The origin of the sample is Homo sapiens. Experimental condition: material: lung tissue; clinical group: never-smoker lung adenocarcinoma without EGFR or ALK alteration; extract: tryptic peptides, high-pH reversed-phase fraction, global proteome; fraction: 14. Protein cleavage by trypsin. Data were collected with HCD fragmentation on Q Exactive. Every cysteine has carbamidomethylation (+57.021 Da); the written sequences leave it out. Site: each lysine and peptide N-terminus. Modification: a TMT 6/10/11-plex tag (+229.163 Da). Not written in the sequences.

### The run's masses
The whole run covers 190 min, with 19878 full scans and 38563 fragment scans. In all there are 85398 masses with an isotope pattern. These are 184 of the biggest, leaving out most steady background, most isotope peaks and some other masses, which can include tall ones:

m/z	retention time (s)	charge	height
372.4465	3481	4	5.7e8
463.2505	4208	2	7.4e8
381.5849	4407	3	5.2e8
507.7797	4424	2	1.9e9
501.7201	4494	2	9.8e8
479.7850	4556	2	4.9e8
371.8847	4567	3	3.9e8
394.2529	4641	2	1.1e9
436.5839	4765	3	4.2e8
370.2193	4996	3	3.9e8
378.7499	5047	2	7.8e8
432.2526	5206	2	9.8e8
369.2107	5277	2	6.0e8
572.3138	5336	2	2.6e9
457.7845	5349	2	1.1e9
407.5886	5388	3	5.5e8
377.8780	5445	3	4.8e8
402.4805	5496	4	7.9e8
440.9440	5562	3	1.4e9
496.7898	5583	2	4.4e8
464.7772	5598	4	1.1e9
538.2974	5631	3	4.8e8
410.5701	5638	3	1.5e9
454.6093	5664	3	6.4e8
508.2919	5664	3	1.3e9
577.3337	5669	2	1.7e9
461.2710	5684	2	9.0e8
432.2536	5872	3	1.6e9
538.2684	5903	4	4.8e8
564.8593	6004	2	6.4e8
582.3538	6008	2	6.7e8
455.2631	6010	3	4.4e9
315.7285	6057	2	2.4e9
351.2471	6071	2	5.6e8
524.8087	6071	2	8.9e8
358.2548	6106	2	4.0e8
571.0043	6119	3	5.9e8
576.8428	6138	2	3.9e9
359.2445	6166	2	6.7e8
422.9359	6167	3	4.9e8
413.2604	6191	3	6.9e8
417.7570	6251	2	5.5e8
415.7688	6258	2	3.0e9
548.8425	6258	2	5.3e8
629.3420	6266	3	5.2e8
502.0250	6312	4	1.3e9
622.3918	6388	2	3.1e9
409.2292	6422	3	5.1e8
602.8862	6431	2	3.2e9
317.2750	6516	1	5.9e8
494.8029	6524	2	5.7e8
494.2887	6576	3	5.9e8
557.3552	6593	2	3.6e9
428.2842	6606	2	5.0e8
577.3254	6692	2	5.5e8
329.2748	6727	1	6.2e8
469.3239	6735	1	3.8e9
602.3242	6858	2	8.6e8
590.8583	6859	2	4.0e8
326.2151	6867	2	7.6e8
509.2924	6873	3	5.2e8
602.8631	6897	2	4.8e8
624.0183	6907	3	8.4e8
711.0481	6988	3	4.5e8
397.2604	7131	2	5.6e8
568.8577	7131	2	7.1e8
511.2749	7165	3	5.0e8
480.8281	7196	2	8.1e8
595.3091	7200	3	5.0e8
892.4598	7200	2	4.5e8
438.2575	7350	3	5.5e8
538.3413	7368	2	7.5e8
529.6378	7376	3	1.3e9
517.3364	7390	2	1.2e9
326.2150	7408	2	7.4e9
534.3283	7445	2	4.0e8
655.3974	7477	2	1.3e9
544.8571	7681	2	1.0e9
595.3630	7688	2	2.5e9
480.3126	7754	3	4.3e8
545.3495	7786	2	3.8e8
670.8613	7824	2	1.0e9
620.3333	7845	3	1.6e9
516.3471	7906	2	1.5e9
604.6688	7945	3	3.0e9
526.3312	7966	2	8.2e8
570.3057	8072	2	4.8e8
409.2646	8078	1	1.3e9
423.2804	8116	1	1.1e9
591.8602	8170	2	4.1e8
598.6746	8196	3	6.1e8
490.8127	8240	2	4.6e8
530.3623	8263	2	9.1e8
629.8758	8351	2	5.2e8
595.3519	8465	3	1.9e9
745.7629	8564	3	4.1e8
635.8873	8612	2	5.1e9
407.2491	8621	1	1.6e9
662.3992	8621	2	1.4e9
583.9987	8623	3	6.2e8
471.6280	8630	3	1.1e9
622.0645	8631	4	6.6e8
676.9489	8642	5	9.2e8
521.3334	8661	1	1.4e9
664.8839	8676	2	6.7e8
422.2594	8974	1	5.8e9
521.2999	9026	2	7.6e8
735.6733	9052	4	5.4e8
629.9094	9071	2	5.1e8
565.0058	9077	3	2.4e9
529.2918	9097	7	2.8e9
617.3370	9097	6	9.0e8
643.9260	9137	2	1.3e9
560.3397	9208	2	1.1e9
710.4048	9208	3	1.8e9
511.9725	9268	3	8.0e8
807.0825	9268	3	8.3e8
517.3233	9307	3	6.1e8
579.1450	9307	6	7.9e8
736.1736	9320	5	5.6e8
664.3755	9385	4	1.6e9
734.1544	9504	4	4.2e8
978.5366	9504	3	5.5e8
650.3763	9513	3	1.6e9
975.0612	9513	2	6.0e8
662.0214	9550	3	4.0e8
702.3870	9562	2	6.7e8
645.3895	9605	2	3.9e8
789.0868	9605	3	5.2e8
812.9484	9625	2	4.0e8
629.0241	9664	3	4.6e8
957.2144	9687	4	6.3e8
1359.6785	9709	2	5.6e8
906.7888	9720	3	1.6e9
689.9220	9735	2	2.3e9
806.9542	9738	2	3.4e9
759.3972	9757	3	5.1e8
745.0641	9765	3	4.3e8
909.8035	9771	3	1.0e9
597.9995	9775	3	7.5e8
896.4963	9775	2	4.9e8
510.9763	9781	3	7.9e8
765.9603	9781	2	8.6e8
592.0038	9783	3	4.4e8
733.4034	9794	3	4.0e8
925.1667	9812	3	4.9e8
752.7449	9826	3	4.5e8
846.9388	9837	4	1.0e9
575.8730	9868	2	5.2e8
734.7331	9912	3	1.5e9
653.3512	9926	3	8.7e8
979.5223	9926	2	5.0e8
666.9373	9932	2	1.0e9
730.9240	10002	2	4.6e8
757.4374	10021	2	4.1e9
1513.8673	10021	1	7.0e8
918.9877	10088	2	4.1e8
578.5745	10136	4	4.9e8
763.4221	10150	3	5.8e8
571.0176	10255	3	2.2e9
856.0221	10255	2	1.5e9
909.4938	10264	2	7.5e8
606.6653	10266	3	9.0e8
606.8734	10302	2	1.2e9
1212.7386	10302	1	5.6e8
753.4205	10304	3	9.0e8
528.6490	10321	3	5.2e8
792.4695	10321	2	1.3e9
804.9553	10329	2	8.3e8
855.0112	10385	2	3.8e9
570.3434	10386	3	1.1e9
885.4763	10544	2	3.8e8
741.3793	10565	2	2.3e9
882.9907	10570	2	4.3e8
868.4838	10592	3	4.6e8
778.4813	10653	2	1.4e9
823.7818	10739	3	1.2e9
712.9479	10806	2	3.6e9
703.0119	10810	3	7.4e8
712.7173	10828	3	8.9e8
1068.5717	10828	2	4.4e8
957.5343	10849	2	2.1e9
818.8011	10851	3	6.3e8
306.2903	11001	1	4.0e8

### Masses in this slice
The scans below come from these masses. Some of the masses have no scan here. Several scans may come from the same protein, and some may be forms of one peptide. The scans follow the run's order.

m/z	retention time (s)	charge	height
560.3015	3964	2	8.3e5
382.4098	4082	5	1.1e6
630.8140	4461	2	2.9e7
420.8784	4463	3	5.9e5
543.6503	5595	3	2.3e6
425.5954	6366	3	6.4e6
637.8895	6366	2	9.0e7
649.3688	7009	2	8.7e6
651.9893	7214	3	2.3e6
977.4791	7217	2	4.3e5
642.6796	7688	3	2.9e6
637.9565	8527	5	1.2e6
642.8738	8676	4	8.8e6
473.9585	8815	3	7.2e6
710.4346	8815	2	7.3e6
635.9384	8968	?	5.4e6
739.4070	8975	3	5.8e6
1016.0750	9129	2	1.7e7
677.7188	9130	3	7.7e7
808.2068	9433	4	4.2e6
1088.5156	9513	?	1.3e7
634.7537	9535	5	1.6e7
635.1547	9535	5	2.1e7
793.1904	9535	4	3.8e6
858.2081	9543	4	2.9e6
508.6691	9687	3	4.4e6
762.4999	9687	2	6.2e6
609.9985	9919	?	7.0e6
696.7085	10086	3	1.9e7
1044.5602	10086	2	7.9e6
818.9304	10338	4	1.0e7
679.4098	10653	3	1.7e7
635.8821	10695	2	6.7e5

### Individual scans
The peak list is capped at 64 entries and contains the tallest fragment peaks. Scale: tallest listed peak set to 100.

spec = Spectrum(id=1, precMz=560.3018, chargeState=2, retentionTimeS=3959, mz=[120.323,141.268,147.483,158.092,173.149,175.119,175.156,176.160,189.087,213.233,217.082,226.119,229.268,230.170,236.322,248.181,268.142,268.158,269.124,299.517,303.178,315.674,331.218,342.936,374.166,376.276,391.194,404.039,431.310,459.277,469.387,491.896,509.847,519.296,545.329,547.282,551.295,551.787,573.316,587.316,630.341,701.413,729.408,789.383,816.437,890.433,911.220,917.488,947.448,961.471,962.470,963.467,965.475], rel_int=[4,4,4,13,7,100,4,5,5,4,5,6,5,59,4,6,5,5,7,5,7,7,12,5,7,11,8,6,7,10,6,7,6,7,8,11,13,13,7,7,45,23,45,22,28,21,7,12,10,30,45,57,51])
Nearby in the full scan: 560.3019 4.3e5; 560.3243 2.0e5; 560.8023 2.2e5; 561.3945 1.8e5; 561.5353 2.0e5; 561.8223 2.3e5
Annotated peaks:
* 158.092 = y1-NH3+
* 175.119 = y1+
* 189.087 = internal-SE-CO
* 217.082 = internal-SE
* 230.170 = whole tag
* 331.218 = b1+
* 374.166 = y3-NH3+
* 391.194 = y3+
* 459.277 = b2+
* 545.329 = a3+
* 547.282 = y5+
* 551.295 = precursor-H2O++
* 551.787 = precursor-NH3++
* 573.316 = b3+
* 630.341 = b4+
* 701.413 = a5+
* 729.408 = b5+
* 789.383 = y7+
* 816.437 = b6+
Sequences that fit:
1) TQNGVSER | 99%
Source protein: Disabled homolog 2 (DAB2, P98082)

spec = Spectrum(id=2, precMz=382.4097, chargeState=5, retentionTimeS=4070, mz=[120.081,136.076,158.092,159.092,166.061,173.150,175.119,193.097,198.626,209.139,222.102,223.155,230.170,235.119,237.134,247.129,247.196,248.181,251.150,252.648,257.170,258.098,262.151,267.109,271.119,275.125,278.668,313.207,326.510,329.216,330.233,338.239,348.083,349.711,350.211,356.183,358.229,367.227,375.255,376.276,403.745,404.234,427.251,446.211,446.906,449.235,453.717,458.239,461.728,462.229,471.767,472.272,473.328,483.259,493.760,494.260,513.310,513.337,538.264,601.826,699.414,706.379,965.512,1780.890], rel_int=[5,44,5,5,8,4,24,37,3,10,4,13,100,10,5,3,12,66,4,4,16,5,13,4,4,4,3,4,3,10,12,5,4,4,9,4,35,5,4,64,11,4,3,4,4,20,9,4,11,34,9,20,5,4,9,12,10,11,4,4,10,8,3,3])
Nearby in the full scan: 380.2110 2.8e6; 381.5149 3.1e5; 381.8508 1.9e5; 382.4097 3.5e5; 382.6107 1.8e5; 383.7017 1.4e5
Annotated peaks:
* 159.092 = imm W
* 230.170 = whole tag
* 257.170 = y2++
* 330.233 = a1+
* 350.211 = y3++
* 358.229 = b1+
* 376.276 = y1+
* 446.906 = y8+++
* 472.272 = b2+
* 483.259 = y5++
* 513.337 = y2+
* 699.414 = y3+
* 706.379 = b4+
* 965.512 = y5+
Sequences that fit:
1) QNPHHVHEWHK as its M+1 isotope | 99%
Source protein: Pre-mRNA-splicing factor SYF1 (XAB2, Q9HCS7)

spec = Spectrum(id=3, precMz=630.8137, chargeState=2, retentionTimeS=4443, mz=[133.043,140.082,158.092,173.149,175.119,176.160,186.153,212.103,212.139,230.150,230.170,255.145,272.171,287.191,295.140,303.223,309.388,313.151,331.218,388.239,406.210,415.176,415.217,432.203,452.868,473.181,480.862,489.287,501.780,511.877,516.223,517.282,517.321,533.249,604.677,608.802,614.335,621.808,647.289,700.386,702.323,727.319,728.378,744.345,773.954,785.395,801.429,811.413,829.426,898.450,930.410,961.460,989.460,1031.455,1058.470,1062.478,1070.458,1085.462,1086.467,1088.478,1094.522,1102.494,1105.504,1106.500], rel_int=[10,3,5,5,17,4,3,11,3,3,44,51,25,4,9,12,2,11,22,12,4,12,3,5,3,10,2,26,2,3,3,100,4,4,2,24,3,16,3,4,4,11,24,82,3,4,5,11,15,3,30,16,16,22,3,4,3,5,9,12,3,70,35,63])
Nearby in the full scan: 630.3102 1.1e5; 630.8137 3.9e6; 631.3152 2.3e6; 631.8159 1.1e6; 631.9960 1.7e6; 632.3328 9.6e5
Annotated peaks:
* 133.043 = imm C(cam)
* 158.092 = y1-NH3+
* 175.119 = y1+
* 212.103 = internal-PN
* 230.170 = whole tag
* 255.145 = y2-NH3+
* 272.171 = y2+
* 295.140 = internal-PNT-H2O
* 303.223 = a1+
* 313.151 = internal-PNT
* 331.218 = b1+
* 388.239 = b2+
* 415.176 = y3-NH3+
* 432.203 = y3+
* 473.181 = internal-PNTC
* 489.287 = a3+
* 516.223 = y4-NH3+
* 517.282 = b3+
* 533.249 = y4+
* 614.335 = b4+
* 621.808 = precursor-H2O++
* 647.289 = y5+
* 700.386 = a5+
* 727.319 = y6-NH3+
* 728.378 = b5+
* 744.345 = y6+
* 801.429 = a6+
* 811.413 = b6-H2O+
* 829.426 = b6+
* 930.410 = y8+
* 961.460 = a7+
* 989.460 = b7+
Sequences that fit:
1) TGEPNTCPR | 99%
Source protein: Cysteine-rich protein 2 (CRIP2, P52943)

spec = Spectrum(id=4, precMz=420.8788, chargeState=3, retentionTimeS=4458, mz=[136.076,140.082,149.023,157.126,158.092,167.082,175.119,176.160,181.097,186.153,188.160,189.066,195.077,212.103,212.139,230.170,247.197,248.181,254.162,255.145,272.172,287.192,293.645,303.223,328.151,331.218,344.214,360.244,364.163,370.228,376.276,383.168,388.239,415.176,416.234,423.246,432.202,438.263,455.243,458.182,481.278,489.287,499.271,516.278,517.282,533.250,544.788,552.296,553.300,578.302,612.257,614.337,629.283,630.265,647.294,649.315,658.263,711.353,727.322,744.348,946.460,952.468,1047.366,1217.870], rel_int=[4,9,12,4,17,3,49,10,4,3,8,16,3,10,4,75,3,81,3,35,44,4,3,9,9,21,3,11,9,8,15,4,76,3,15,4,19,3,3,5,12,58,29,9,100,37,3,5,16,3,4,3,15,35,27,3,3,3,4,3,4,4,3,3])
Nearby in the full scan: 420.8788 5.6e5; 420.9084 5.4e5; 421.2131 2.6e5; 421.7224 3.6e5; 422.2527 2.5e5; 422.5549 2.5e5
Same neutral mass as scan 3, in a different charge state and at about the same time. Recurring here: that scan's b3+, b4+, y1+, y2+, y3+, y4+, y5+ and y6+.
Annotated peaks:
* 158.092 = y1-NH3+
* 175.119 = y1+
* 212.103 = internal-PN
* 230.170 = whole tag
* 254.162 = y2-H2O+
* 255.145 = y2-NH3+
* 272.172 = y2+
* 303.223 = a1+
* 331.218 = b1+
* 360.244 = a2+
* 364.163 = y6-NH3++
* 370.228 = b2-H2O+
* 388.239 = b2+
* 415.176 = y3-NH3+
* 432.202 = y3+
* 489.287 = a3+
* 499.271 = b3-H2O+
* 517.282 = b3+
* 533.250 = y4+
* 614.337 = b4+
* 629.283 = y5-H2O+
* 630.265 = y5-NH3+
* 647.294 = y5+
* 711.353 = b5-NH3+
* 727.322 = y6-NH3+
* 744.348 = y6+
Sequences that fit:
1) TGEPNTCPR | 99%
Source protein: Cysteine-rich protein 2 (CRIP2, P52943)

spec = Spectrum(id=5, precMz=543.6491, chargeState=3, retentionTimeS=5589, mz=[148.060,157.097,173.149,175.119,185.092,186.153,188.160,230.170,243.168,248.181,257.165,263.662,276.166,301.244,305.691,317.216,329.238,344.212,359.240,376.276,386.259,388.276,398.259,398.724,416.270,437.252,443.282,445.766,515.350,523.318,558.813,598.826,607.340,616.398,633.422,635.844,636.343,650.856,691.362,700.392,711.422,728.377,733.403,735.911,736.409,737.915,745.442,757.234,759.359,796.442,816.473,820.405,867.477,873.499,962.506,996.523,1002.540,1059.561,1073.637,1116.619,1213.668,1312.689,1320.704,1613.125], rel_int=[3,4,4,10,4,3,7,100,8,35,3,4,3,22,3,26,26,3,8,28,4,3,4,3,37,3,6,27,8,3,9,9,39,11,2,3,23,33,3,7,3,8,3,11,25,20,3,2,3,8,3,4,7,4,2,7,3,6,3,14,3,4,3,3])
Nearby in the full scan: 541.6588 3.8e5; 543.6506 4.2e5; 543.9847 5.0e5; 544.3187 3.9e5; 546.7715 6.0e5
Annotated peaks:
* 157.097 = internal-SP-CO
* 185.092 = internal-SP
* 230.170 = whole tag
* 301.244 = a1+
* 317.216 = y3++
* 329.238 = b1+
* 376.276 = y1+
* 388.276 = a2+
* 398.259 = b2-H2O+
* 416.270 = b2+
* 437.252 = y6-NH3++
* 445.766 = y6++
* 515.350 = y2-NH3+
* 558.813 = y8++
* 598.826 = y9-NH3++
* 607.340 = y9++
* 616.398 = y3-NH3+
* 633.422 = y3+
* 650.856 = y10++
* 745.442 = y4-NH3+
* 796.442 = b6+
* 816.473 = y5-NH3+
* 867.477 = b7+
* 873.499 = y6-NH3+
* 996.523 = b8+
* 1002.540 = y7-NH3+
* 1116.619 = y8+
* 1213.668 = y9+
Sequences that fit:
1) VSPPEGAETRK | 99%
Source protein: SURP and G-patch domain-containing protein 1 (SUGP1, Q8IWZ8)

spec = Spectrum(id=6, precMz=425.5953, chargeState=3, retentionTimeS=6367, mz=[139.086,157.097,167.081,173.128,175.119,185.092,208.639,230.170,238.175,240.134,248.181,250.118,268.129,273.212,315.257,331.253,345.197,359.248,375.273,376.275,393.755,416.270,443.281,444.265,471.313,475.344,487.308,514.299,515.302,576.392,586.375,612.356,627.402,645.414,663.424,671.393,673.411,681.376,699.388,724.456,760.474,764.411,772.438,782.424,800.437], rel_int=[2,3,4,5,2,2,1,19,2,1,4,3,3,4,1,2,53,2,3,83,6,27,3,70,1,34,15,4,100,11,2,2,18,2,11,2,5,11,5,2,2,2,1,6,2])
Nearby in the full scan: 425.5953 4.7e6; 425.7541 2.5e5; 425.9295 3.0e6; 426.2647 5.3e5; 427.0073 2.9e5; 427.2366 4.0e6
Annotated peaks:
* 157.097 = internal-PS-CO
* 167.081 = internal-PS-H2O
* 185.092 = internal-PS
* 230.170 = whole tag
* 238.175 = y2++
* 345.197 = b1+
* 359.248 = y1-NH3+
* 376.275 = y1+
* 416.270 = a2+
* 444.265 = b2+
* 475.344 = y2+
* 487.308 = a3+
* 515.302 = b3+
* 576.392 = y3+
* 612.356 = b4+
* 645.414 = y4-H2O+
* 663.424 = y4+
* 671.393 = a5+
* 681.376 = b5-H2O+
* 699.388 = b5+
* 760.474 = y5+
* 772.438 = a6+
* 782.424 = b6-H2O+
* 800.437 = b6+
Sequences that fit:
1) DVAPSTVK | 99%
Source protein: Microtubule-associated protein 4 (MAP4, P27816)

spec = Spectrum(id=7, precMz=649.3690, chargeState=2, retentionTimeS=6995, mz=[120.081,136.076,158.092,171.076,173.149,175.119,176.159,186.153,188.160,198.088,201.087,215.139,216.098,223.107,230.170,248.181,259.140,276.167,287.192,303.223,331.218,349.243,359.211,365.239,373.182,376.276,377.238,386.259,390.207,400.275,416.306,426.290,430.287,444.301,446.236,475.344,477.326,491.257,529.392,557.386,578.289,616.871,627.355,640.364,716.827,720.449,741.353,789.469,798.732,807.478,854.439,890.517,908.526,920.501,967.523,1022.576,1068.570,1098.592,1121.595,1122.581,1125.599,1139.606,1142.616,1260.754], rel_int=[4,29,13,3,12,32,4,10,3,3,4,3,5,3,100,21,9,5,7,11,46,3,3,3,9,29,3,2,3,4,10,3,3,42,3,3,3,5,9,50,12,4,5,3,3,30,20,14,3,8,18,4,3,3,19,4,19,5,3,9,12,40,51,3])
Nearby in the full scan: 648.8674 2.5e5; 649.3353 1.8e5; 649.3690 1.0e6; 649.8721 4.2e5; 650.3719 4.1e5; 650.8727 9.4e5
Annotated peaks:
* 136.076 = imm Y
* 158.092 = y1-NH3+
* 175.119 = y1+
* 198.088 = internal-TN-H2O
* 216.098 = internal-TN
* 230.170 = whole tag
* 259.140 = y2-NH3+
* 276.167 = y2+
* 303.223 = a1+
* 331.218 = b1+
* 373.182 = y3-NH3+
* 390.207 = y3+
* 416.306 = a2+
* 426.290 = b2-H2O+
* 444.301 = b2+
* 491.257 = y4+
* 529.392 = a3+
* 557.386 = b3+
* 578.289 = y5+
* 640.364 = precursor-H2O++
* 720.449 = b4+
* 741.353 = y6+
* 789.469 = b5-H2O+
* 807.478 = b5+
* 854.439 = y7+
* 890.517 = b6-H2O+
* 908.526 = b6+
* 967.523 = y8+
* 1022.576 = b7+
Sequences that fit:
1) TLIYSTNTR | 99%
Source protein: Immunoglobulin lambda variable 8-61 (IGLV8-61, A0A075B6I0)

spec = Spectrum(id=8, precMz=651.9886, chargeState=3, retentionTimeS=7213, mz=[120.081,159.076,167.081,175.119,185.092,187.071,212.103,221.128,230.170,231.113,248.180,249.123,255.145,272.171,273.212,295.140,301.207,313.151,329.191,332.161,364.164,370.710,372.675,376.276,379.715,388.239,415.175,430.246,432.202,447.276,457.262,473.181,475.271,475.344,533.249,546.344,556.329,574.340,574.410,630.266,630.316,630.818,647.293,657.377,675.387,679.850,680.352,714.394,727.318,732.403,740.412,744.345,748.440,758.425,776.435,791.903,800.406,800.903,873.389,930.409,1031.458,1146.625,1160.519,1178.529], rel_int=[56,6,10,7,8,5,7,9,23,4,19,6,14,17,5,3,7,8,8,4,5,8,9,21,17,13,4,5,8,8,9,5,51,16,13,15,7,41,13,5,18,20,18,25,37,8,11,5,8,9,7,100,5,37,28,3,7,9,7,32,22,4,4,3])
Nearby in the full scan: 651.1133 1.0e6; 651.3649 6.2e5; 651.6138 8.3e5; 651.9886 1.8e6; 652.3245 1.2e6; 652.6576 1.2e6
Relative to scan 4, the neutral mass is about 693.33 Da heavier. Recurring here: scan 4's y1+, y2+, y3+, y4+, y5+ and y6+.
Annotated peaks:
* 120.081 = imm F
* 159.076 = internal-TG
* 175.119 = y1+
* 187.071 = internal-GE
* 212.103 = internal-PN
* 221.128 = internal-TF-CO
* 230.170 = whole tag
* 231.113 = internal-TF-H2O
* 249.123 = internal-TF
* 255.145 = y2-NH3+
* 272.171 = y2+
* 273.212 = a1+
* 295.140 = internal-PNT-H2O
* 301.207 = b1+
* 313.151 = internal-PNT
* 364.164 = y6-NH3++
* 372.675 = y6++
* 388.239 = b2+
* 415.175 = y3-NH3+
* 432.202 = y3+
* 447.276 = a3+
* 457.262 = b3-H2O+
* 473.181 = internal-PNTC
* 475.271 = b3+
* 533.249 = y4+
* 546.344 = a4+
* 556.329 = b4-H2O+
* 574.340 = b4+
* 630.266 = y5-NH3+
* 647.293 = y5+
* 657.377 = b5-H2O+
* 675.387 = b5+
* 727.318 = y6-NH3+
* 744.345 = y6+
* 748.440 = a6+
* 758.425 = b6-H2O+
* 776.435 = b6+
* 873.389 = y7+
* 930.409 = y8+
* 1031.458 = y9+
* 1160.519 = y10-H2O+
* 1178.529 = y10+
Sequences that fit:
1) ASSVTTFTGEPNTCPR | 99%
Source protein: Cysteine-rich protein 2 (CRIP2, P52943)

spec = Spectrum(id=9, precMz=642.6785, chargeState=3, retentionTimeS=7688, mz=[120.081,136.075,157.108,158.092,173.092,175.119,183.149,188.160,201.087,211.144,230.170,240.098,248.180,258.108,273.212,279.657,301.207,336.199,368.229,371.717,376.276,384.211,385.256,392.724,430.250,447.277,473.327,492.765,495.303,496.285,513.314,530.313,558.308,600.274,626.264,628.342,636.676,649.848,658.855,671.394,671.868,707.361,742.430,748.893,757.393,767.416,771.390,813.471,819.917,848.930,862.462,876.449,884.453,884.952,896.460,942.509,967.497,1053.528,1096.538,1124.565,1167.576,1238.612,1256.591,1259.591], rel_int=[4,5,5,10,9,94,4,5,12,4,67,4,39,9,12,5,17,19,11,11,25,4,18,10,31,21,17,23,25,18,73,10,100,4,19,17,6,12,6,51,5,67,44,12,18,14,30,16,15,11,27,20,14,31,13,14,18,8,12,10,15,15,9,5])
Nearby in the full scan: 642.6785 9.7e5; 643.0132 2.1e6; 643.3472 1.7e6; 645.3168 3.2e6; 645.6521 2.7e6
Annotated peaks:
* 157.108 = y1-H2O+
* 158.092 = y1-NH3+
* 173.092 = internal-AE-CO
* 175.119 = y1+
* 183.149 = internal-PL-CO
* 201.087 = internal-AE
* 211.144 = internal-PL
* 230.170 = whole tag
* 240.098 = internal-EQ-H2O
* 258.108 = internal-EQ
* 273.212 = a1+
* 301.207 = b1+
* 368.229 = y3-NH3+
* 384.211 = y6-NH3++
* 385.256 = y3+
* 392.724 = y6++
* 430.250 = b2+
* 492.765 = y8++
* 495.303 = y4-H2O+
* 496.285 = y4-NH3+
* 513.314 = y4+
* 530.313 = a3+
* 558.308 = b3+
* 628.342 = y5+
* 636.676 = precursor-H2O+++
* 649.848 = b10++
* 671.394 = b4+
* 707.361 = b11++
* 742.430 = b5+
* 748.893 = y13++
* 767.416 = y6-NH3+
* 771.390 = b12++
* 813.471 = b6+
* 819.917 = b13++
* 896.460 = y7-NH3+
* 942.509 = b7+
* 967.497 = y8-NH3+
* 1096.538 = y9-NH3+
* 1167.576 = y10-NH3+
* 1238.612 = y11-NH3+
Sequences that fit:
1) AEQLAAEAERDQPLR | 99%
Source protein: Pre-mRNA-splicing factor SYF1 (XAB2, Q9HCS7)

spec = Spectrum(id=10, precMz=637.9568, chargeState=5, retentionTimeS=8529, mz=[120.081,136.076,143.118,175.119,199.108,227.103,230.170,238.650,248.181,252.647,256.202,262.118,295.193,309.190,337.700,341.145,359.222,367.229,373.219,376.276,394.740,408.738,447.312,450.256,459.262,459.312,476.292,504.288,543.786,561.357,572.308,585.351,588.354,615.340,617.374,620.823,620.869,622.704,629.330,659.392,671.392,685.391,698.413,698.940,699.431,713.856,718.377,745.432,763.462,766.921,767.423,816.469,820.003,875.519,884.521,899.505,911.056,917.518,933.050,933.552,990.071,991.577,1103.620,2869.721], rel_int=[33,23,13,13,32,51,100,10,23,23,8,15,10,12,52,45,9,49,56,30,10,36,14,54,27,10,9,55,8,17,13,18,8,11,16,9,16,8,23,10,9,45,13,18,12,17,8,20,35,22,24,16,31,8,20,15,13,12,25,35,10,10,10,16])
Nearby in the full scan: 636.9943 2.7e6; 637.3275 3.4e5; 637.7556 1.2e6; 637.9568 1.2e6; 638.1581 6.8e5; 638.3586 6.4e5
Annotated peaks:
* 230.170 = whole tag
* 252.647 = b2++
* 309.190 = b3++
* 337.700 = b4++
* 341.145 = internal-PEN
* 367.229 = b1+
* 373.219 = b5++
* 376.276 = y1+
* 408.738 = b6++
* 450.256 = b7-H2O++
* 459.262 = b7++
* 459.312 = y2-CH4SO+
* 476.292 = a2+
* 504.288 = b2+
* 572.308 = b9++
* 588.354 = y3-CH4SO+
* 617.374 = b3+
* 620.823 = b10-NH3++
* 629.330 = b10++
* 659.392 = y4-CH4SO+
* 745.432 = b5+
* 816.469 = b6+
* 899.505 = b7-H2O+
* 917.518 = b7+
Sequences that fit:
1) HHLGAATPENPEIELLRLELAEM[+15.9949]K | 90%
Source protein: c-Myc-binding protein (MYCBP, Q99417)

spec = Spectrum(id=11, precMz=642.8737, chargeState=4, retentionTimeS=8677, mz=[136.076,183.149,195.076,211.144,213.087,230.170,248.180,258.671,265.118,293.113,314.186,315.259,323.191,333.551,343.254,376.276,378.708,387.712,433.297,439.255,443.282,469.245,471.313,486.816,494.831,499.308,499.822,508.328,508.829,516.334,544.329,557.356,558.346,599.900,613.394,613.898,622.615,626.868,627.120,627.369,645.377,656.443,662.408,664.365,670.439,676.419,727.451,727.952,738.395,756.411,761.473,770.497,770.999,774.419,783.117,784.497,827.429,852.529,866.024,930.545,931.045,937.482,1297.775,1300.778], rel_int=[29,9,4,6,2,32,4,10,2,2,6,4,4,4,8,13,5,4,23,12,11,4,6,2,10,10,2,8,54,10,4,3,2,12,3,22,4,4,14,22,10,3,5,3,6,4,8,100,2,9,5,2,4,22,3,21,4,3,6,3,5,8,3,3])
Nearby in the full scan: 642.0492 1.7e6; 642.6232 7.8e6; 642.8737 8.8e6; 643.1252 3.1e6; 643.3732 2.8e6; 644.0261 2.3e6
Annotated peaks:
* 136.076 = imm Y
* 183.149 = internal-PI-CO
* 211.144 = internal-PI
* 230.170 = whole tag
* 265.118 = internal-YE-CO
* 293.113 = internal-YE
* 315.259 = a1+
* 343.254 = b1+
* 376.276 = y1+
* 433.297 = y2+
* 439.255 = internal-PIID
* 471.313 = b2+
* 499.822 = b5-H2O++
* 508.829 = b5++
* 516.334 = y3-CH4SO+
* 557.356 = b6++
* 558.346 = b3+
* 613.898 = b7++
* 626.868 = precursor-CH4SO++++
* 645.377 = y4-CH4SO+
* 670.439 = b8++
* 727.952 = b9++
* 774.419 = y5-CH4SO+
* 784.497 = b10++
* 866.024 = b11++
* 930.545 = b12++
* 931.045 = b12++ iso1
* 937.482 = y6-CH4SO+
Sequences that fit:
1) LQSTKPIIDLYEEM[+15.9949]GK | 90%
Source protein: UMP-CMP kinase (CMPK1, P30085)

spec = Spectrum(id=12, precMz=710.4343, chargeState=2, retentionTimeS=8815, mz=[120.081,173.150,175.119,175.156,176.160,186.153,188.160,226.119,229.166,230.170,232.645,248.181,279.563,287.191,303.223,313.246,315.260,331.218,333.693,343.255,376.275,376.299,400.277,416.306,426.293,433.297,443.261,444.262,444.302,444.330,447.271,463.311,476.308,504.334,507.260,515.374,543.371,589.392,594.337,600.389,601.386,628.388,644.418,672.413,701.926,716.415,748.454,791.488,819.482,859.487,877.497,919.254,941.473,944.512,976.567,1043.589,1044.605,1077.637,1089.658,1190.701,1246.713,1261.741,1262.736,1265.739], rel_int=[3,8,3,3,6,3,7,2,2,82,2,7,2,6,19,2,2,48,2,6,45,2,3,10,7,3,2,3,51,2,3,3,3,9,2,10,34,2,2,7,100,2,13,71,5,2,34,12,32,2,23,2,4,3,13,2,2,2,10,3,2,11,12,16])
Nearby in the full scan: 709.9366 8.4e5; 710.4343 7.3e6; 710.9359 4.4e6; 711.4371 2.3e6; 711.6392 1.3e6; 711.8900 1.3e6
Annotated peaks:
* 120.081 = imm F
* 226.119 = internal-PQ
* 230.170 = whole tag
* 303.223 = a1+
* 331.218 = b1+
* 376.275 = y1+
* 416.306 = a2+
* 426.293 = b2-H2O+
* 444.302 = b2+
* 504.334 = y2+
* 515.374 = a3+
* 543.371 = b3+
* 601.386 = y3+
* 644.418 = a4+
* 672.413 = b4+
* 701.926 = precursor-NH3++
* 748.454 = y4+
* 791.488 = a5+
* 819.482 = b5+
* 859.487 = y5-H2O+
* 877.497 = y5+
* 976.567 = y6+
* 1089.658 = y7+
Sequences that fit:
1) TLVEFPQK | 99%
Source protein: Isoform 2 of NADH dehydrogenase [ubiquinone] flavoprotein 3, mitochondrial (NDUFV3, P56181-2)

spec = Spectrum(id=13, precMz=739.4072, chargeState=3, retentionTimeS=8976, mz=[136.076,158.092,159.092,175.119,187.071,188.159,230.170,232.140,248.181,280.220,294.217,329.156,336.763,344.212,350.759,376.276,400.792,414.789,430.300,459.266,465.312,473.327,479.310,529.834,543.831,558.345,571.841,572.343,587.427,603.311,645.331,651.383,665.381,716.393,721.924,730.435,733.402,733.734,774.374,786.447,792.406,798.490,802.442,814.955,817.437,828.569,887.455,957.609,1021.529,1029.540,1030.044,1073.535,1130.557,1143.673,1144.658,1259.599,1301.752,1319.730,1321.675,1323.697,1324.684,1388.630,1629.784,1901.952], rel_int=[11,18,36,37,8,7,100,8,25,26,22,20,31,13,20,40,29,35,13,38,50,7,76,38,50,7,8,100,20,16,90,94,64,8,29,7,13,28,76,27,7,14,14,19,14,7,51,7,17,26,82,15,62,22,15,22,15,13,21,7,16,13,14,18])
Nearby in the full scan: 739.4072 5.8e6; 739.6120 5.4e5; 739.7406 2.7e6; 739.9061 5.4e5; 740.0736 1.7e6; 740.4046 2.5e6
Annotated peaks:
* 158.092 = y1-NH3+
* 159.092 = imm W
* 175.119 = y1+
* 187.071 = internal-EG
* 230.170 = whole tag
* 232.140 = y2+
* 294.217 = b1++
* 329.156 = y3-NH3+
* 350.759 = b2++
* 414.789 = b3++
* 459.266 = y4+
* 479.310 = b4++
* 543.831 = b5++
* 572.343 = b6++
* 587.427 = b1+
* 645.331 = y6+
* 665.381 = b7++
* 721.924 = b8++
* 733.402 = precursor-H2O+++
* 733.734 = precursor-NH3+++
* 774.374 = y7+
* 786.447 = b9++
* 814.955 = b10++
* 828.569 = b3+
* 887.455 = y8+
* 957.609 = b4+
* 1073.535 = y9+
* 1130.557 = y10+
* 1143.673 = b6+
* 1259.599 = y11+
* 1388.630 = y12+
* 1629.784 = y14+
Sequences that fit:
1) KLQEEGWLEGELNGR | 99%
Source protein: CD2-associated protein (CD2AP, Q9Y5K6)

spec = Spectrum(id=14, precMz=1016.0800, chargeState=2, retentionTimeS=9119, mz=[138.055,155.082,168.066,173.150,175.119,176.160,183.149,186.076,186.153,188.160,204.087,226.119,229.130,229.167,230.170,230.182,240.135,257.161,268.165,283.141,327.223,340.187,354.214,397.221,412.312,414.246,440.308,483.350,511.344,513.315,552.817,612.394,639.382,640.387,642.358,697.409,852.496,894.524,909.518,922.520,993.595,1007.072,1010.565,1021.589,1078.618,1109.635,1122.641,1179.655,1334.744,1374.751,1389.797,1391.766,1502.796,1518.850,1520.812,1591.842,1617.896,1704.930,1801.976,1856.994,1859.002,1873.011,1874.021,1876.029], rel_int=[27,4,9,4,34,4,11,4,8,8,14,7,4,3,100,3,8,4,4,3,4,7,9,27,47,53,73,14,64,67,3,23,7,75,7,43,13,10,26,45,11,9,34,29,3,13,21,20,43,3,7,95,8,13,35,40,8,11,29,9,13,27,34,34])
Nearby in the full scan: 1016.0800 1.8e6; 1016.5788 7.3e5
Annotated peaks:
* 155.082 = internal-GP
* 175.119 = y1+
* 226.119 = internal-PQ
* 229.130 = y2-NH3+
* 230.170 = whole tag
* 240.135 = internal-PAA
* 268.165 = internal-GPI
* 283.141 = internal-GPQ
* 327.223 = b1+
* 340.187 = internal-PIE
* 397.221 = y4-NH3+
* 412.312 = a2+
* 414.246 = y4+
* 440.308 = b2+
* 483.350 = a3+
* 511.344 = b3+
* 513.315 = y5+
* 612.394 = a4+
* 640.387 = b4+
* 642.358 = y6+
* 697.409 = b5+
* 852.496 = y8+
* 894.524 = a7+
* 909.518 = y9+
* 922.520 = b7+
* 993.595 = a8+
* 1007.072 = precursor-H2O++
* 1010.565 = y10+
* 1021.589 = b8+
* 1109.635 = y11+
* 1122.641 = b9+
* 1179.655 = b10+
* 1334.744 = y13+
* 1374.751 = y14-NH3+
* 1389.797 = b12+
* 1391.766 = y14+
* 1502.796 = y15-H2O+
* 1518.850 = b13+
* 1520.812 = y15+
* 1591.842 = y16+
* 1617.896 = b14+
* 1704.930 = y17+
Sequences that fit:
1) PLAEGPQVTGPIEVPAAR | 99%
Source protein: Cysteine-rich protein 2 (CRIP2, P52943)

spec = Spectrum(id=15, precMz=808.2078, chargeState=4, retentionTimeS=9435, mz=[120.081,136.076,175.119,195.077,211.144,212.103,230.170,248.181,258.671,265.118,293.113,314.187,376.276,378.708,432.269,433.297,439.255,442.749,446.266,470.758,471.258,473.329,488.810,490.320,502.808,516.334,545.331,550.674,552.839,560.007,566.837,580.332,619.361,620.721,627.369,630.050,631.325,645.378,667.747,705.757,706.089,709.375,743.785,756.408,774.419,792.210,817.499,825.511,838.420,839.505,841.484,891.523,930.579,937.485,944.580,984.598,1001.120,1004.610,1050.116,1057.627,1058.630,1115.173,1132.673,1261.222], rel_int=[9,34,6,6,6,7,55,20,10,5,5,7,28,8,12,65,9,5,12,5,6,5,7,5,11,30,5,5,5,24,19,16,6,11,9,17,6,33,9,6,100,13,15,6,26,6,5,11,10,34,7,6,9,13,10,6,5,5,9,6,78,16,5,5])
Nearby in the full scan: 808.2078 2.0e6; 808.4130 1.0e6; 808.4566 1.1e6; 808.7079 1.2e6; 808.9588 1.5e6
Against scan 11, this peptide measures about 661.34 Da heavier. The peaks in common include that scan's y1+ and y2+. Moved by the same mass, divided by the ion's charge: that scan's b1+ to 1004.610 (b6+ here), b2+ to 1132.673 (b7+ here), b5++ to 839.505 (b10++ here), b7++ to 944.580 (b12++ here), b8++ to 1001.120 (b13++ here).
Annotated peaks:
* 136.076 = imm Y
* 211.144 = internal-PI
* 230.170 = whole tag
* 265.118 = internal-TY
* 293.113 = internal-YE
* 376.276 = y1+
* 433.297 = y2+
* 439.255 = internal-PIID
* 446.266 = b5++
* 502.808 = b6++
* 516.334 = y3-CH4SO+
* 560.007 = b10+++
* 566.837 = b7++
* 580.332 = y3+
* 630.050 = b12+++
* 645.378 = y4-CH4SO+
* 667.747 = b13+++
* 706.089 = b14+++
* 709.375 = y4+
* 743.785 = b15+++
* 774.419 = y5-CH4SO+
* 792.210 = precursor-CH4SO++++
* 838.420 = y5+
* 839.505 = b10++
* 891.523 = b5+
* 937.485 = y6-CH4SO+
* 944.580 = b12++
* 1001.120 = b13++
* 1004.610 = b6+
* 1050.116 = b14-NH3++
* 1058.630 = b14++
* 1115.173 = b15++
* 1132.673 = b7+
* 1261.222 = b17++
Sequences that fit:
1) RIQTYLQSTKPIIDLYEEM[+15.9949]GK | 99%
Source protein: UMP-CMP kinase (CMPK1, P30085)

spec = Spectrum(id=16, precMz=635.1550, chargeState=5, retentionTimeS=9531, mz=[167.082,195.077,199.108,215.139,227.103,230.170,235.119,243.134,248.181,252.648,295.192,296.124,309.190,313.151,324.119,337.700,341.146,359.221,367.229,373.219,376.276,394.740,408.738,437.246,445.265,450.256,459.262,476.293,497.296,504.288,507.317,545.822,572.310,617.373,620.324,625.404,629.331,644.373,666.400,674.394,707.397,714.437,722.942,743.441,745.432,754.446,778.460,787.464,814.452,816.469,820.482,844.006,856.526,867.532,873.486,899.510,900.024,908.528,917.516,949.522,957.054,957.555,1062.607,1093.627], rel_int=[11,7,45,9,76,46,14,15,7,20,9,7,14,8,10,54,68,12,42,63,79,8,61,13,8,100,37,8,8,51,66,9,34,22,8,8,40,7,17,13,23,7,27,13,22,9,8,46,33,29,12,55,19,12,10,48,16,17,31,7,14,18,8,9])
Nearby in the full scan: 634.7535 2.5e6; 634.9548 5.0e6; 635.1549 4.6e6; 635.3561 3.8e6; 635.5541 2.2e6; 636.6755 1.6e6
Annotated peaks:
* 199.108 = internal-TP
* 215.139 = internal-EI-CO
* 227.103 = internal-PE
* 230.170 = whole tag
* 243.134 = internal-EI
* 252.648 = b2++
* 309.190 = b3++
* 337.700 = b4++
* 341.146 = internal-PEN
* 367.229 = b1+
* 373.219 = b5++
* 376.276 = y1+
* 408.738 = b6++
* 450.256 = b7-H2O++
* 459.262 = b7++
* 476.293 = a2+
* 504.288 = b2+
* 507.317 = y2+
* 572.310 = b9++
* 617.373 = b3+
* 620.324 = b10-H2O++
* 629.331 = b10++
* 666.400 = y9++
* 674.394 = b4+
* 707.397 = y4+
* 722.942 = y10++
* 745.432 = b5+
* 778.460 = y11-H2O++
* 787.464 = y11++
* 816.469 = b6+
* 820.482 = y5+
* 844.006 = y12++
* 899.510 = b7-H2O+
* 908.528 = y13++
* 917.516 = b7+
* 949.522 = y6+
* 957.054 = y14++
* 957.555 = y14++ iso1
* 1062.607 = y7+
Sequences that fit:
1) HHLGAATPENPEIELLRLELAEMK as its M+2 isotope | 99%
Source protein: c-Myc-binding protein (MYCBP, Q99417)

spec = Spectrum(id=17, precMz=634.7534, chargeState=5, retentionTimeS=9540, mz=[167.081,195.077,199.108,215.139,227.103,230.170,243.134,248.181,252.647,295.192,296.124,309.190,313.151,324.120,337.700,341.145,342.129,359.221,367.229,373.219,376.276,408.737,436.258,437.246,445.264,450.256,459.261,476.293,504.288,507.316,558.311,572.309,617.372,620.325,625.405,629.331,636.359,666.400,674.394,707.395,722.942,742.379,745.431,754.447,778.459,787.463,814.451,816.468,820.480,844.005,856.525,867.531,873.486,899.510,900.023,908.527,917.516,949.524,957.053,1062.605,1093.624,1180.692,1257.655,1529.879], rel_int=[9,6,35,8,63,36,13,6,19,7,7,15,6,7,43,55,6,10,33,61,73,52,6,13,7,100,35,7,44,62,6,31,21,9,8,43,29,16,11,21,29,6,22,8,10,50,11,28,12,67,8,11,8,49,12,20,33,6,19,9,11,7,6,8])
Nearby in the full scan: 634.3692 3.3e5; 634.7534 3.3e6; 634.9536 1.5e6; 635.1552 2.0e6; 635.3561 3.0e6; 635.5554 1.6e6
Relative to scan 10, this peptide measures about 16.02 Da lighter. Shared peaks include that scan's b5++, b6+, b6++, b7+, b7++, b9++, b10++ and y1+.
Annotated peaks:
* 199.108 = internal-TP
* 215.139 = internal-EI-CO
* 227.103 = internal-PE
* 230.170 = whole tag
* 243.134 = internal-EI
* 252.647 = b2++
* 309.190 = b3++
* 337.700 = b4++
* 341.145 = internal-PEN
* 367.229 = b1+
* 373.219 = b5++
* 376.276 = y1+
* 408.737 = b6++
* 450.256 = b7-H2O++
* 459.261 = b7++
* 476.293 = a2+
* 504.288 = b2+
* 507.316 = y2+
* 572.309 = b9++
* 617.372 = b3+
* 620.325 = b10-H2O++
* 629.331 = b10++
* 636.359 = y3+
* 666.400 = y9++
* 674.394 = b4+
* 707.395 = y4+
* 722.942 = y10++
* 742.379 = b12++
* 745.431 = b5+
* 778.459 = y11-H2O++
* 787.463 = y11++
* 816.468 = b6+
* 820.480 = y5+
* 844.005 = y12++
* 899.510 = b7-H2O+
* 908.527 = y13++
* 917.516 = b7+
* 949.524 = y6+
* 957.053 = y14++
* 1062.605 = y7+
* 1257.655 = b10+
Sequences that fit:
1) HHLGAATPENPEIELLRLELAEMK | 99%
Source protein: c-Myc-binding protein (MYCBP, Q99417)

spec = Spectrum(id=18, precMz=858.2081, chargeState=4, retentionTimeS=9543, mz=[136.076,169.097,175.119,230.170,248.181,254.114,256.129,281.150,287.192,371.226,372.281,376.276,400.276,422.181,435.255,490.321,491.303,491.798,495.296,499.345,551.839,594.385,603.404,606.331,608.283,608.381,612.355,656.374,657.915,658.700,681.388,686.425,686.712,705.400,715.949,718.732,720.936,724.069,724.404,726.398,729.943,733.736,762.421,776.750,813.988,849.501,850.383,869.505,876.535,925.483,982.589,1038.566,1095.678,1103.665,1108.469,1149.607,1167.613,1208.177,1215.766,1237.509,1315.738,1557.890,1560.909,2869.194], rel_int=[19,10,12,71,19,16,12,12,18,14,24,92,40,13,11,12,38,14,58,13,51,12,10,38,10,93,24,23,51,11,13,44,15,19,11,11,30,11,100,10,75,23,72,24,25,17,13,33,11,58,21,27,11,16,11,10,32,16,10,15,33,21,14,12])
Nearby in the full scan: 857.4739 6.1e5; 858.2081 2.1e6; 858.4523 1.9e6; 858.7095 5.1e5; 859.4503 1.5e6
Annotated peaks:
* 136.076 = imm Y
* 169.097 = internal-PA
* 230.170 = whole tag
* 256.129 = internal-SPA
* 376.276 = y1+
* 491.303 = y2+
* 495.296 = b4++
* 551.839 = b5++
* 606.331 = y3+
* 608.381 = b6++
* 657.915 = b7++
* 686.425 = b8++
* 705.400 = y4+
* 720.936 = b9-H2O++
* 729.943 = b9++
* 762.421 = y5+
* 813.988 = b11++
* 925.483 = y6+
* 1038.566 = y7+
* 1149.607 = y8-H2O+
* 1167.613 = y8+
* 1215.766 = b6+
Sequences that fit:
1) CKLELLVGSPASCM[+15.9949]ELELYGVDDK | 90%
Source protein: Tubulin-folding cofactor B (TBCB, Q99426)
Looks chimeric with: GLPDNISSVLNK [z=2] - b2+ 400.276, y2+ 490.321, y3+ 603.404, b4+ 612.355, b5+ 726.398, y6+ 876.535, y8+ 1103.665, y10+ 1315.738

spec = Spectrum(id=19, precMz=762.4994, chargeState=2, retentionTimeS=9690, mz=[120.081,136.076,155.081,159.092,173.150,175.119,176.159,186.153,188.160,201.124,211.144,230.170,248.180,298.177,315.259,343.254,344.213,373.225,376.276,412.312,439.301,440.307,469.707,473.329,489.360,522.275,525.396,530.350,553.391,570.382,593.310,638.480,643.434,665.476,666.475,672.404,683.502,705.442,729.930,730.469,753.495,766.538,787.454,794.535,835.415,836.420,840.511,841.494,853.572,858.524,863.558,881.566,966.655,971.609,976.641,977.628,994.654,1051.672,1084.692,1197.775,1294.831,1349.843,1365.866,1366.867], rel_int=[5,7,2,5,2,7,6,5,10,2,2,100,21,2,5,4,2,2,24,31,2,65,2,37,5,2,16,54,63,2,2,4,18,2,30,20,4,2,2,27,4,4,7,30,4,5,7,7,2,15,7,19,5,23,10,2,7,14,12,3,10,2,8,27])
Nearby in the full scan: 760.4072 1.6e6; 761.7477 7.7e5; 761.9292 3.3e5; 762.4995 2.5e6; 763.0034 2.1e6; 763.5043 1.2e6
Annotated peaks:
* 155.081 = internal-GP
* 201.124 = internal-SL
* 230.170 = whole tag
* 376.276 = y1+
* 412.312 = a2+
* 440.307 = b2+
* 473.329 = y2+
* 525.396 = a3+
* 530.350 = y3+
* 553.391 = b3+
* 638.480 = a4+
* 643.434 = y4+
* 666.475 = b4+
* 730.469 = y5+
* 753.495 = precursor-H2O++
* 766.538 = a5+
* 794.535 = b5+
* 840.511 = y6-H2O+
* 841.494 = y6-NH3+
* 853.572 = a6+
* 858.524 = y6+
* 863.558 = b6-H2O+
* 881.566 = b6+
* 966.655 = a7+
* 971.609 = y7+
* 976.641 = b7-H2O+
* 977.628 = b7-NH3+
* 994.654 = b7+
* 1051.672 = b8+
* 1084.692 = y8+
* 1197.775 = y9+
Sequences that fit:
1) PLILQSLGPK | 99%
Source protein: CD2-associated protein (CD2AP, Q9Y5K6)

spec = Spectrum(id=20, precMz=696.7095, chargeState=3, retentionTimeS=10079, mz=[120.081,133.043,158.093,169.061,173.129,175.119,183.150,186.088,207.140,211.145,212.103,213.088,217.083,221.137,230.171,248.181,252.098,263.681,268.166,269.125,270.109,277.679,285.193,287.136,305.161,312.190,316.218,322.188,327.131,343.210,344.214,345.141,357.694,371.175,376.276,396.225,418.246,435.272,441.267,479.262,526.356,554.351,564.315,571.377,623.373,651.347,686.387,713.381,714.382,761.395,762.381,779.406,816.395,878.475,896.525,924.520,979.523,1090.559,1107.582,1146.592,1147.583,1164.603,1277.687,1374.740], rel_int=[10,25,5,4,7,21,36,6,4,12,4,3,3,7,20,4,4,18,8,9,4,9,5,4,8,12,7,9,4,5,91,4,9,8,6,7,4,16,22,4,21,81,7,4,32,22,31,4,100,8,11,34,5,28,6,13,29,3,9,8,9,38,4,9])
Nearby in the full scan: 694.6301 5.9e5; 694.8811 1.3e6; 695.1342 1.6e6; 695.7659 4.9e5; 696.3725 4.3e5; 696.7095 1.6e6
Annotated peaks:
* 120.081 = imm F
* 133.043 = imm C(cam)
* 158.093 = y1-NH3+
* 175.119 = y1+
* 183.150 = internal-PL-CO
* 186.088 = internal-GQ
* 211.145 = internal-PL
* 217.083 = internal-SE
* 230.171 = whole tag
* 268.166 = internal-PLG
* 269.125 = internal-GQT-H2O
* 287.136 = internal-GQT
* 305.161 = y2-NH3+
* 316.218 = a1+
* 322.188 = y2+
* 327.131 = internal-QSE-H2O
* 344.214 = b1+
* 345.141 = internal-QSE
* 371.175 = internal-PLC
* 396.225 = internal-PLGQ
* 418.246 = y3-NH3+
* 435.272 = y3+
* 441.267 = b2+
* 526.356 = a3+
* 554.351 = b3+
* 564.315 = y4+
* 651.347 = y5+
* 686.387 = a4+
* 714.382 = b4+
* 761.395 = y6-H2O+
* 762.381 = y6-NH3+
* 779.406 = y6+
* 878.475 = y7+
* 896.525 = a6+
* 924.520 = b6+
* 979.523 = y8+
* 1090.559 = y9-NH3+
* 1107.582 = y9+
* 1146.592 = y10-H2O+
* 1147.583 = y10-NH3+
* 1164.603 = y10+
* 1277.687 = y11+
* 1374.740 = y12+
Sequences that fit:
1) NPLCPLGQTVQSELFR | 99%
Source protein: Trafficking protein particle complex subunit 1 (TRAPPC1, Q9Y5R8)

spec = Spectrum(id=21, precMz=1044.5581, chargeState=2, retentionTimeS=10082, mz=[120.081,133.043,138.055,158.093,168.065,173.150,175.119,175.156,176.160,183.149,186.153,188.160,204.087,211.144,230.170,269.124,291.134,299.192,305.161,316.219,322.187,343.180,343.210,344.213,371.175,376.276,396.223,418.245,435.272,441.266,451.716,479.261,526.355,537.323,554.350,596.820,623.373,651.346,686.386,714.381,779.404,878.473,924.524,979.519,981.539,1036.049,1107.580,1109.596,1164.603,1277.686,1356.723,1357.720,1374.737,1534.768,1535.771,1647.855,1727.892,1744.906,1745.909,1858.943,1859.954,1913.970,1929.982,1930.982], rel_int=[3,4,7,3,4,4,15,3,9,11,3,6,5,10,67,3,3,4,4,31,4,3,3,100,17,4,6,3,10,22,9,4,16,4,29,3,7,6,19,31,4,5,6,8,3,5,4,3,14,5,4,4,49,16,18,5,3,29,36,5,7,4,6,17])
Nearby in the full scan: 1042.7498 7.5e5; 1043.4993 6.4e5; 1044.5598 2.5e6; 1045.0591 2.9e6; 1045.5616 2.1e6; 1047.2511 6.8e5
The same neutral mass as scan 20, at another charge and at about the same time. The peaks in common include scan 20's y5+, y6+, y7+, y8+, y9+, y10+, y11+ and y12+.
Annotated peaks:
* 120.081 = imm F
* 133.043 = imm C(cam)
* 158.093 = y1-NH3+
* 175.119 = y1+
* 183.149 = internal-PL-CO
* 211.144 = internal-PL
* 230.170 = whole tag
* 305.161 = y2-NH3+
* 316.219 = a1+
* 322.187 = y2+
* 344.213 = b1+
* 371.175 = internal-PLC
* 396.223 = internal-PLGQ
* 418.245 = y3-NH3+
* 435.272 = y3+
* 441.266 = b2+
* 526.355 = a3+
* 537.323 = b3-NH3+
* 554.350 = b3+
* 651.346 = y5+
* 686.386 = a4+
* 714.381 = b4+
* 779.404 = y6+
* 878.473 = y7+
* 924.524 = b6+
* 979.519 = y8+
* 981.539 = b7+
* 1036.049 = precursor-NH3++
* 1107.580 = y9+
* 1109.596 = b8+
* 1164.603 = y10+
* 1277.686 = y11+
* 1356.723 = y12-H2O+
* 1357.720 = y12-NH3+
* 1374.737 = y12+
* 1534.768 = y13+
* 1535.771 = y13+ iso1
* 1647.855 = y14+
* 1727.892 = y15-NH3+
* 1744.906 = y15+
* 1745.909 = y15+ iso1
Sequences that fit:
1) NPLCPLGQTVQSELFR | 99%
Source protein: Trafficking protein particle complex subunit 1 (TRAPPC1, Q9Y5R8)

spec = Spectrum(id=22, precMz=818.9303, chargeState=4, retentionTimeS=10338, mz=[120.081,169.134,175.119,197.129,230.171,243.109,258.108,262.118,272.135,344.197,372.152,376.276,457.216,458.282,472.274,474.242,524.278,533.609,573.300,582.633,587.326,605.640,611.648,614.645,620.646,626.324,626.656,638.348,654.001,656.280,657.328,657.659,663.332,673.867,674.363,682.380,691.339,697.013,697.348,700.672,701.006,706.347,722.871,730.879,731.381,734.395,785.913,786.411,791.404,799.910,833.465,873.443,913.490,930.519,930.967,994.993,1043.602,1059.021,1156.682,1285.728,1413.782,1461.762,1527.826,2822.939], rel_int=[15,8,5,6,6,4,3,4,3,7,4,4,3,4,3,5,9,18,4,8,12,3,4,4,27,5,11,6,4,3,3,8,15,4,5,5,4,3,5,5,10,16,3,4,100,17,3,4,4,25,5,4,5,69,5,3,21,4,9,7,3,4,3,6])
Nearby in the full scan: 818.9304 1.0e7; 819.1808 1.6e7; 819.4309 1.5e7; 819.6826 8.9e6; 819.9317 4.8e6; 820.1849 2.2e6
Annotated peaks:
* 120.081 = imm F
* 169.134 = internal-PV-CO
* 175.119 = y1+
* 197.129 = internal-PV
* 230.171 = whole tag
* 243.109 = internal-NQ
* 258.108 = internal-QE
* 262.118 = internal-NF
* 272.135 = y2-NH3+
* 344.197 = internal-PVF
* 372.152 = internal-NQE
* 457.216 = y4-NH3+
* 458.282 = b2+
* 472.274 = b6++
* 474.242 = y4+
* 533.609 = b12+++
* 582.633 = b13+++
* 587.326 = b3+
* 620.646 = b14+++
* 638.348 = b9++
* 663.332 = b15+++
* 673.867 = b10++
* 674.363 = b10++ iso1
* 706.347 = b16+++
* 722.871 = b11-NH3++
* 731.381 = b11++
* 734.395 = y6+
* 791.404 = b12-NH3++
* 799.910 = b12++
* 833.465 = y7+
* 873.443 = b13++
* 913.490 = y8-NH3+
* 930.519 = y8+
* 1043.602 = y9+
* 1059.021 = b16++
* 1156.682 = y10+
* 1285.728 = y11+
* 1413.782 = y12+
* 1461.762 = b11+
* 1527.826 = y13+
Sequences that fit:
1) DIESIRNFAADHFNQEILPVFLNANR | 99%
Source protein: Aspartate--tRNA ligase, mitochondrial (DARS2, Q6PI48)

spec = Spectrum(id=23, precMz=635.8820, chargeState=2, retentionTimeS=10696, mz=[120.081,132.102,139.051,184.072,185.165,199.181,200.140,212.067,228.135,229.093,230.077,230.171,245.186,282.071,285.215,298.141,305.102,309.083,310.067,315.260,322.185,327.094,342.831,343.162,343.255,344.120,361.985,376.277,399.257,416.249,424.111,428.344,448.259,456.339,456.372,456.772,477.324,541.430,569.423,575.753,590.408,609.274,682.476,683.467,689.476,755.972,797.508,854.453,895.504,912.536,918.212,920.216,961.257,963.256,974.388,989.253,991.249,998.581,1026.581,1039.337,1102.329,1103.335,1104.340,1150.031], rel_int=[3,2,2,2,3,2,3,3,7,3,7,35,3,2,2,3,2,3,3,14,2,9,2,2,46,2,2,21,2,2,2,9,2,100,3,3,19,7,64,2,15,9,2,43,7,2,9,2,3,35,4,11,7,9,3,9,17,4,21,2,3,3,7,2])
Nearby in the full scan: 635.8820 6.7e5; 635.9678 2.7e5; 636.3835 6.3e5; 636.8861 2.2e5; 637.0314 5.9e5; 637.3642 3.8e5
Annotated peaks:
* 132.102 = y1+
* 200.140 = internal-LN-CO
* 228.135 = internal-LN
* 229.093 = internal-NN
* 230.077 = internal-ND
* 230.171 = whole tag
* 245.186 = y2+
* 315.260 = a1+
* 343.162 = internal-DNL
* 343.255 = b1+
* 344.120 = internal-NND
* 428.344 = a2+
* 456.339 = b2+
* 541.430 = a3+
* 569.423 = b3+
* 683.467 = b4+
* 797.508 = b5+
* 895.504 = b6-NH3+
* 912.536 = b6+
* 998.581 = a7+
* 1026.581 = b7+
Sequences that fit:
1) LLLNNDNLL | 99%
Source protein: F-actin-capping protein subunit alpha-2 (CAPZA2, P47755) (or a close relative)

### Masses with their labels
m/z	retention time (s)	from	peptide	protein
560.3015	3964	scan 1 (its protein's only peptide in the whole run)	TQNGVSER	DAB2 (rests on one peptide)
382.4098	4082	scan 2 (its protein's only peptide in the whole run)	QNPHHVHEWHK as its M+1 isotope	XAB2 (rests on one peptide)
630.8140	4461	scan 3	TGEPNTCPR	CRIP2
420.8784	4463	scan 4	TGEPNTCPR	CRIP2
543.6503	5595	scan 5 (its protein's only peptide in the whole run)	VSPPEGAETRK	SUGP1 (rests on one peptide)
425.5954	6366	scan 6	DVAPSTVK	MAP4
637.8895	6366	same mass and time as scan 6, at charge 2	DVAPSTVK	MAP4
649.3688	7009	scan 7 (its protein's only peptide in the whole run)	TLIYSTNTR	IGLV8-61 (rests on one peptide)
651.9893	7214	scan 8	ASSVTTFTGEPNTCPR	CRIP2
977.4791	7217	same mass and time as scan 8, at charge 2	ASSVTTFTGEPNTCPR	CRIP2
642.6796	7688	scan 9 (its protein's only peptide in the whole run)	AEQLAAEAERDQPLR	XAB2 (rests on one peptide)
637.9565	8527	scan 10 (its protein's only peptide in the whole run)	HHLGAATPENPEIELLRLELAEM[+15.9949]K	MYCBP (rests on one peptide)
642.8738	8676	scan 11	LQSTKPIIDLYEEM[+15.9949]GK	CMPK1
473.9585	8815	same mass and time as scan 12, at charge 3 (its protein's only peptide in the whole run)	TLVEFPQK	NDUFV3 (rests on one peptide)
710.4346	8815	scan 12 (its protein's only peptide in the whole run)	TLVEFPQK	NDUFV3 (rests on one peptide)
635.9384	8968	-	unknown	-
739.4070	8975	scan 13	KLQEEGWLEGELNGR	CD2AP
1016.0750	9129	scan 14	PLAEGPQVTGPIEVPAAR	CRIP2
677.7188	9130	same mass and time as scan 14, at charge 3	PLAEGPQVTGPIEVPAAR	CRIP2
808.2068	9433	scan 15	RIQTYLQSTKPIIDLYEEM[+15.9949]GK	CMPK1
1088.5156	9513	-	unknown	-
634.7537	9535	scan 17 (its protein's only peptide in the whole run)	HHLGAATPENPEIELLRLELAEMK	MYCBP (rests on one peptide)
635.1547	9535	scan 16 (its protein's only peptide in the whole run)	HHLGAATPENPEIELLRLELAEMK as its M+2 isotope	MYCBP (rests on one peptide)
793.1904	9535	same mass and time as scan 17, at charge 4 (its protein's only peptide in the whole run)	HHLGAATPENPEIELLRLELAEMK	MYCBP (rests on one peptide)
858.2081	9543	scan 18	CKLELLVGSPASCM[+15.9949]ELELYGVDDK	TBCB
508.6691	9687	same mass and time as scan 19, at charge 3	PLILQSLGPK	CD2AP
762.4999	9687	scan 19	PLILQSLGPK	CD2AP
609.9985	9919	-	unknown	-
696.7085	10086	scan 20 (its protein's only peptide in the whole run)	NPLCPLGQTVQSELFR	TRAPPC1 (rests on one peptide)
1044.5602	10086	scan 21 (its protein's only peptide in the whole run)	NPLCPLGQTVQSELFR	TRAPPC1 (rests on one peptide)
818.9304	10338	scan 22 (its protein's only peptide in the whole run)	DIESIRNFAADHFNQEILPVFLNANR	DARS2 (rests on one peptide)
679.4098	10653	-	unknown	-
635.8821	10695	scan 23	LLLNNDNLL	CAPZA2 (or a close relative)

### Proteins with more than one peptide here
- Scans 2 and 9: 2 peptides of Pre-mRNA-splicing factor SYF1 (XAB2, Q9HCS7). These scans cover residues 352-362 and 776-790 of its 855 residues.
- Scans 3, 4, 8 and 14: 3 peptides of Cysteine-rich protein 2 (CRIP2, P52943). These scans cover residues 80-97 and 113-128 of its 208 residues.
- Scans 11 and 15: 2 peptides of UMP-CMP kinase (CMPK1, P30085). These scans cover residues 151-171 of its 196 residues.
- Scans 13 and 19: 2 peptides of CD2-associated protein (CD2AP, Q9Y5K6). These scans cover residues 31-45 and 244-253 of its 639 residues.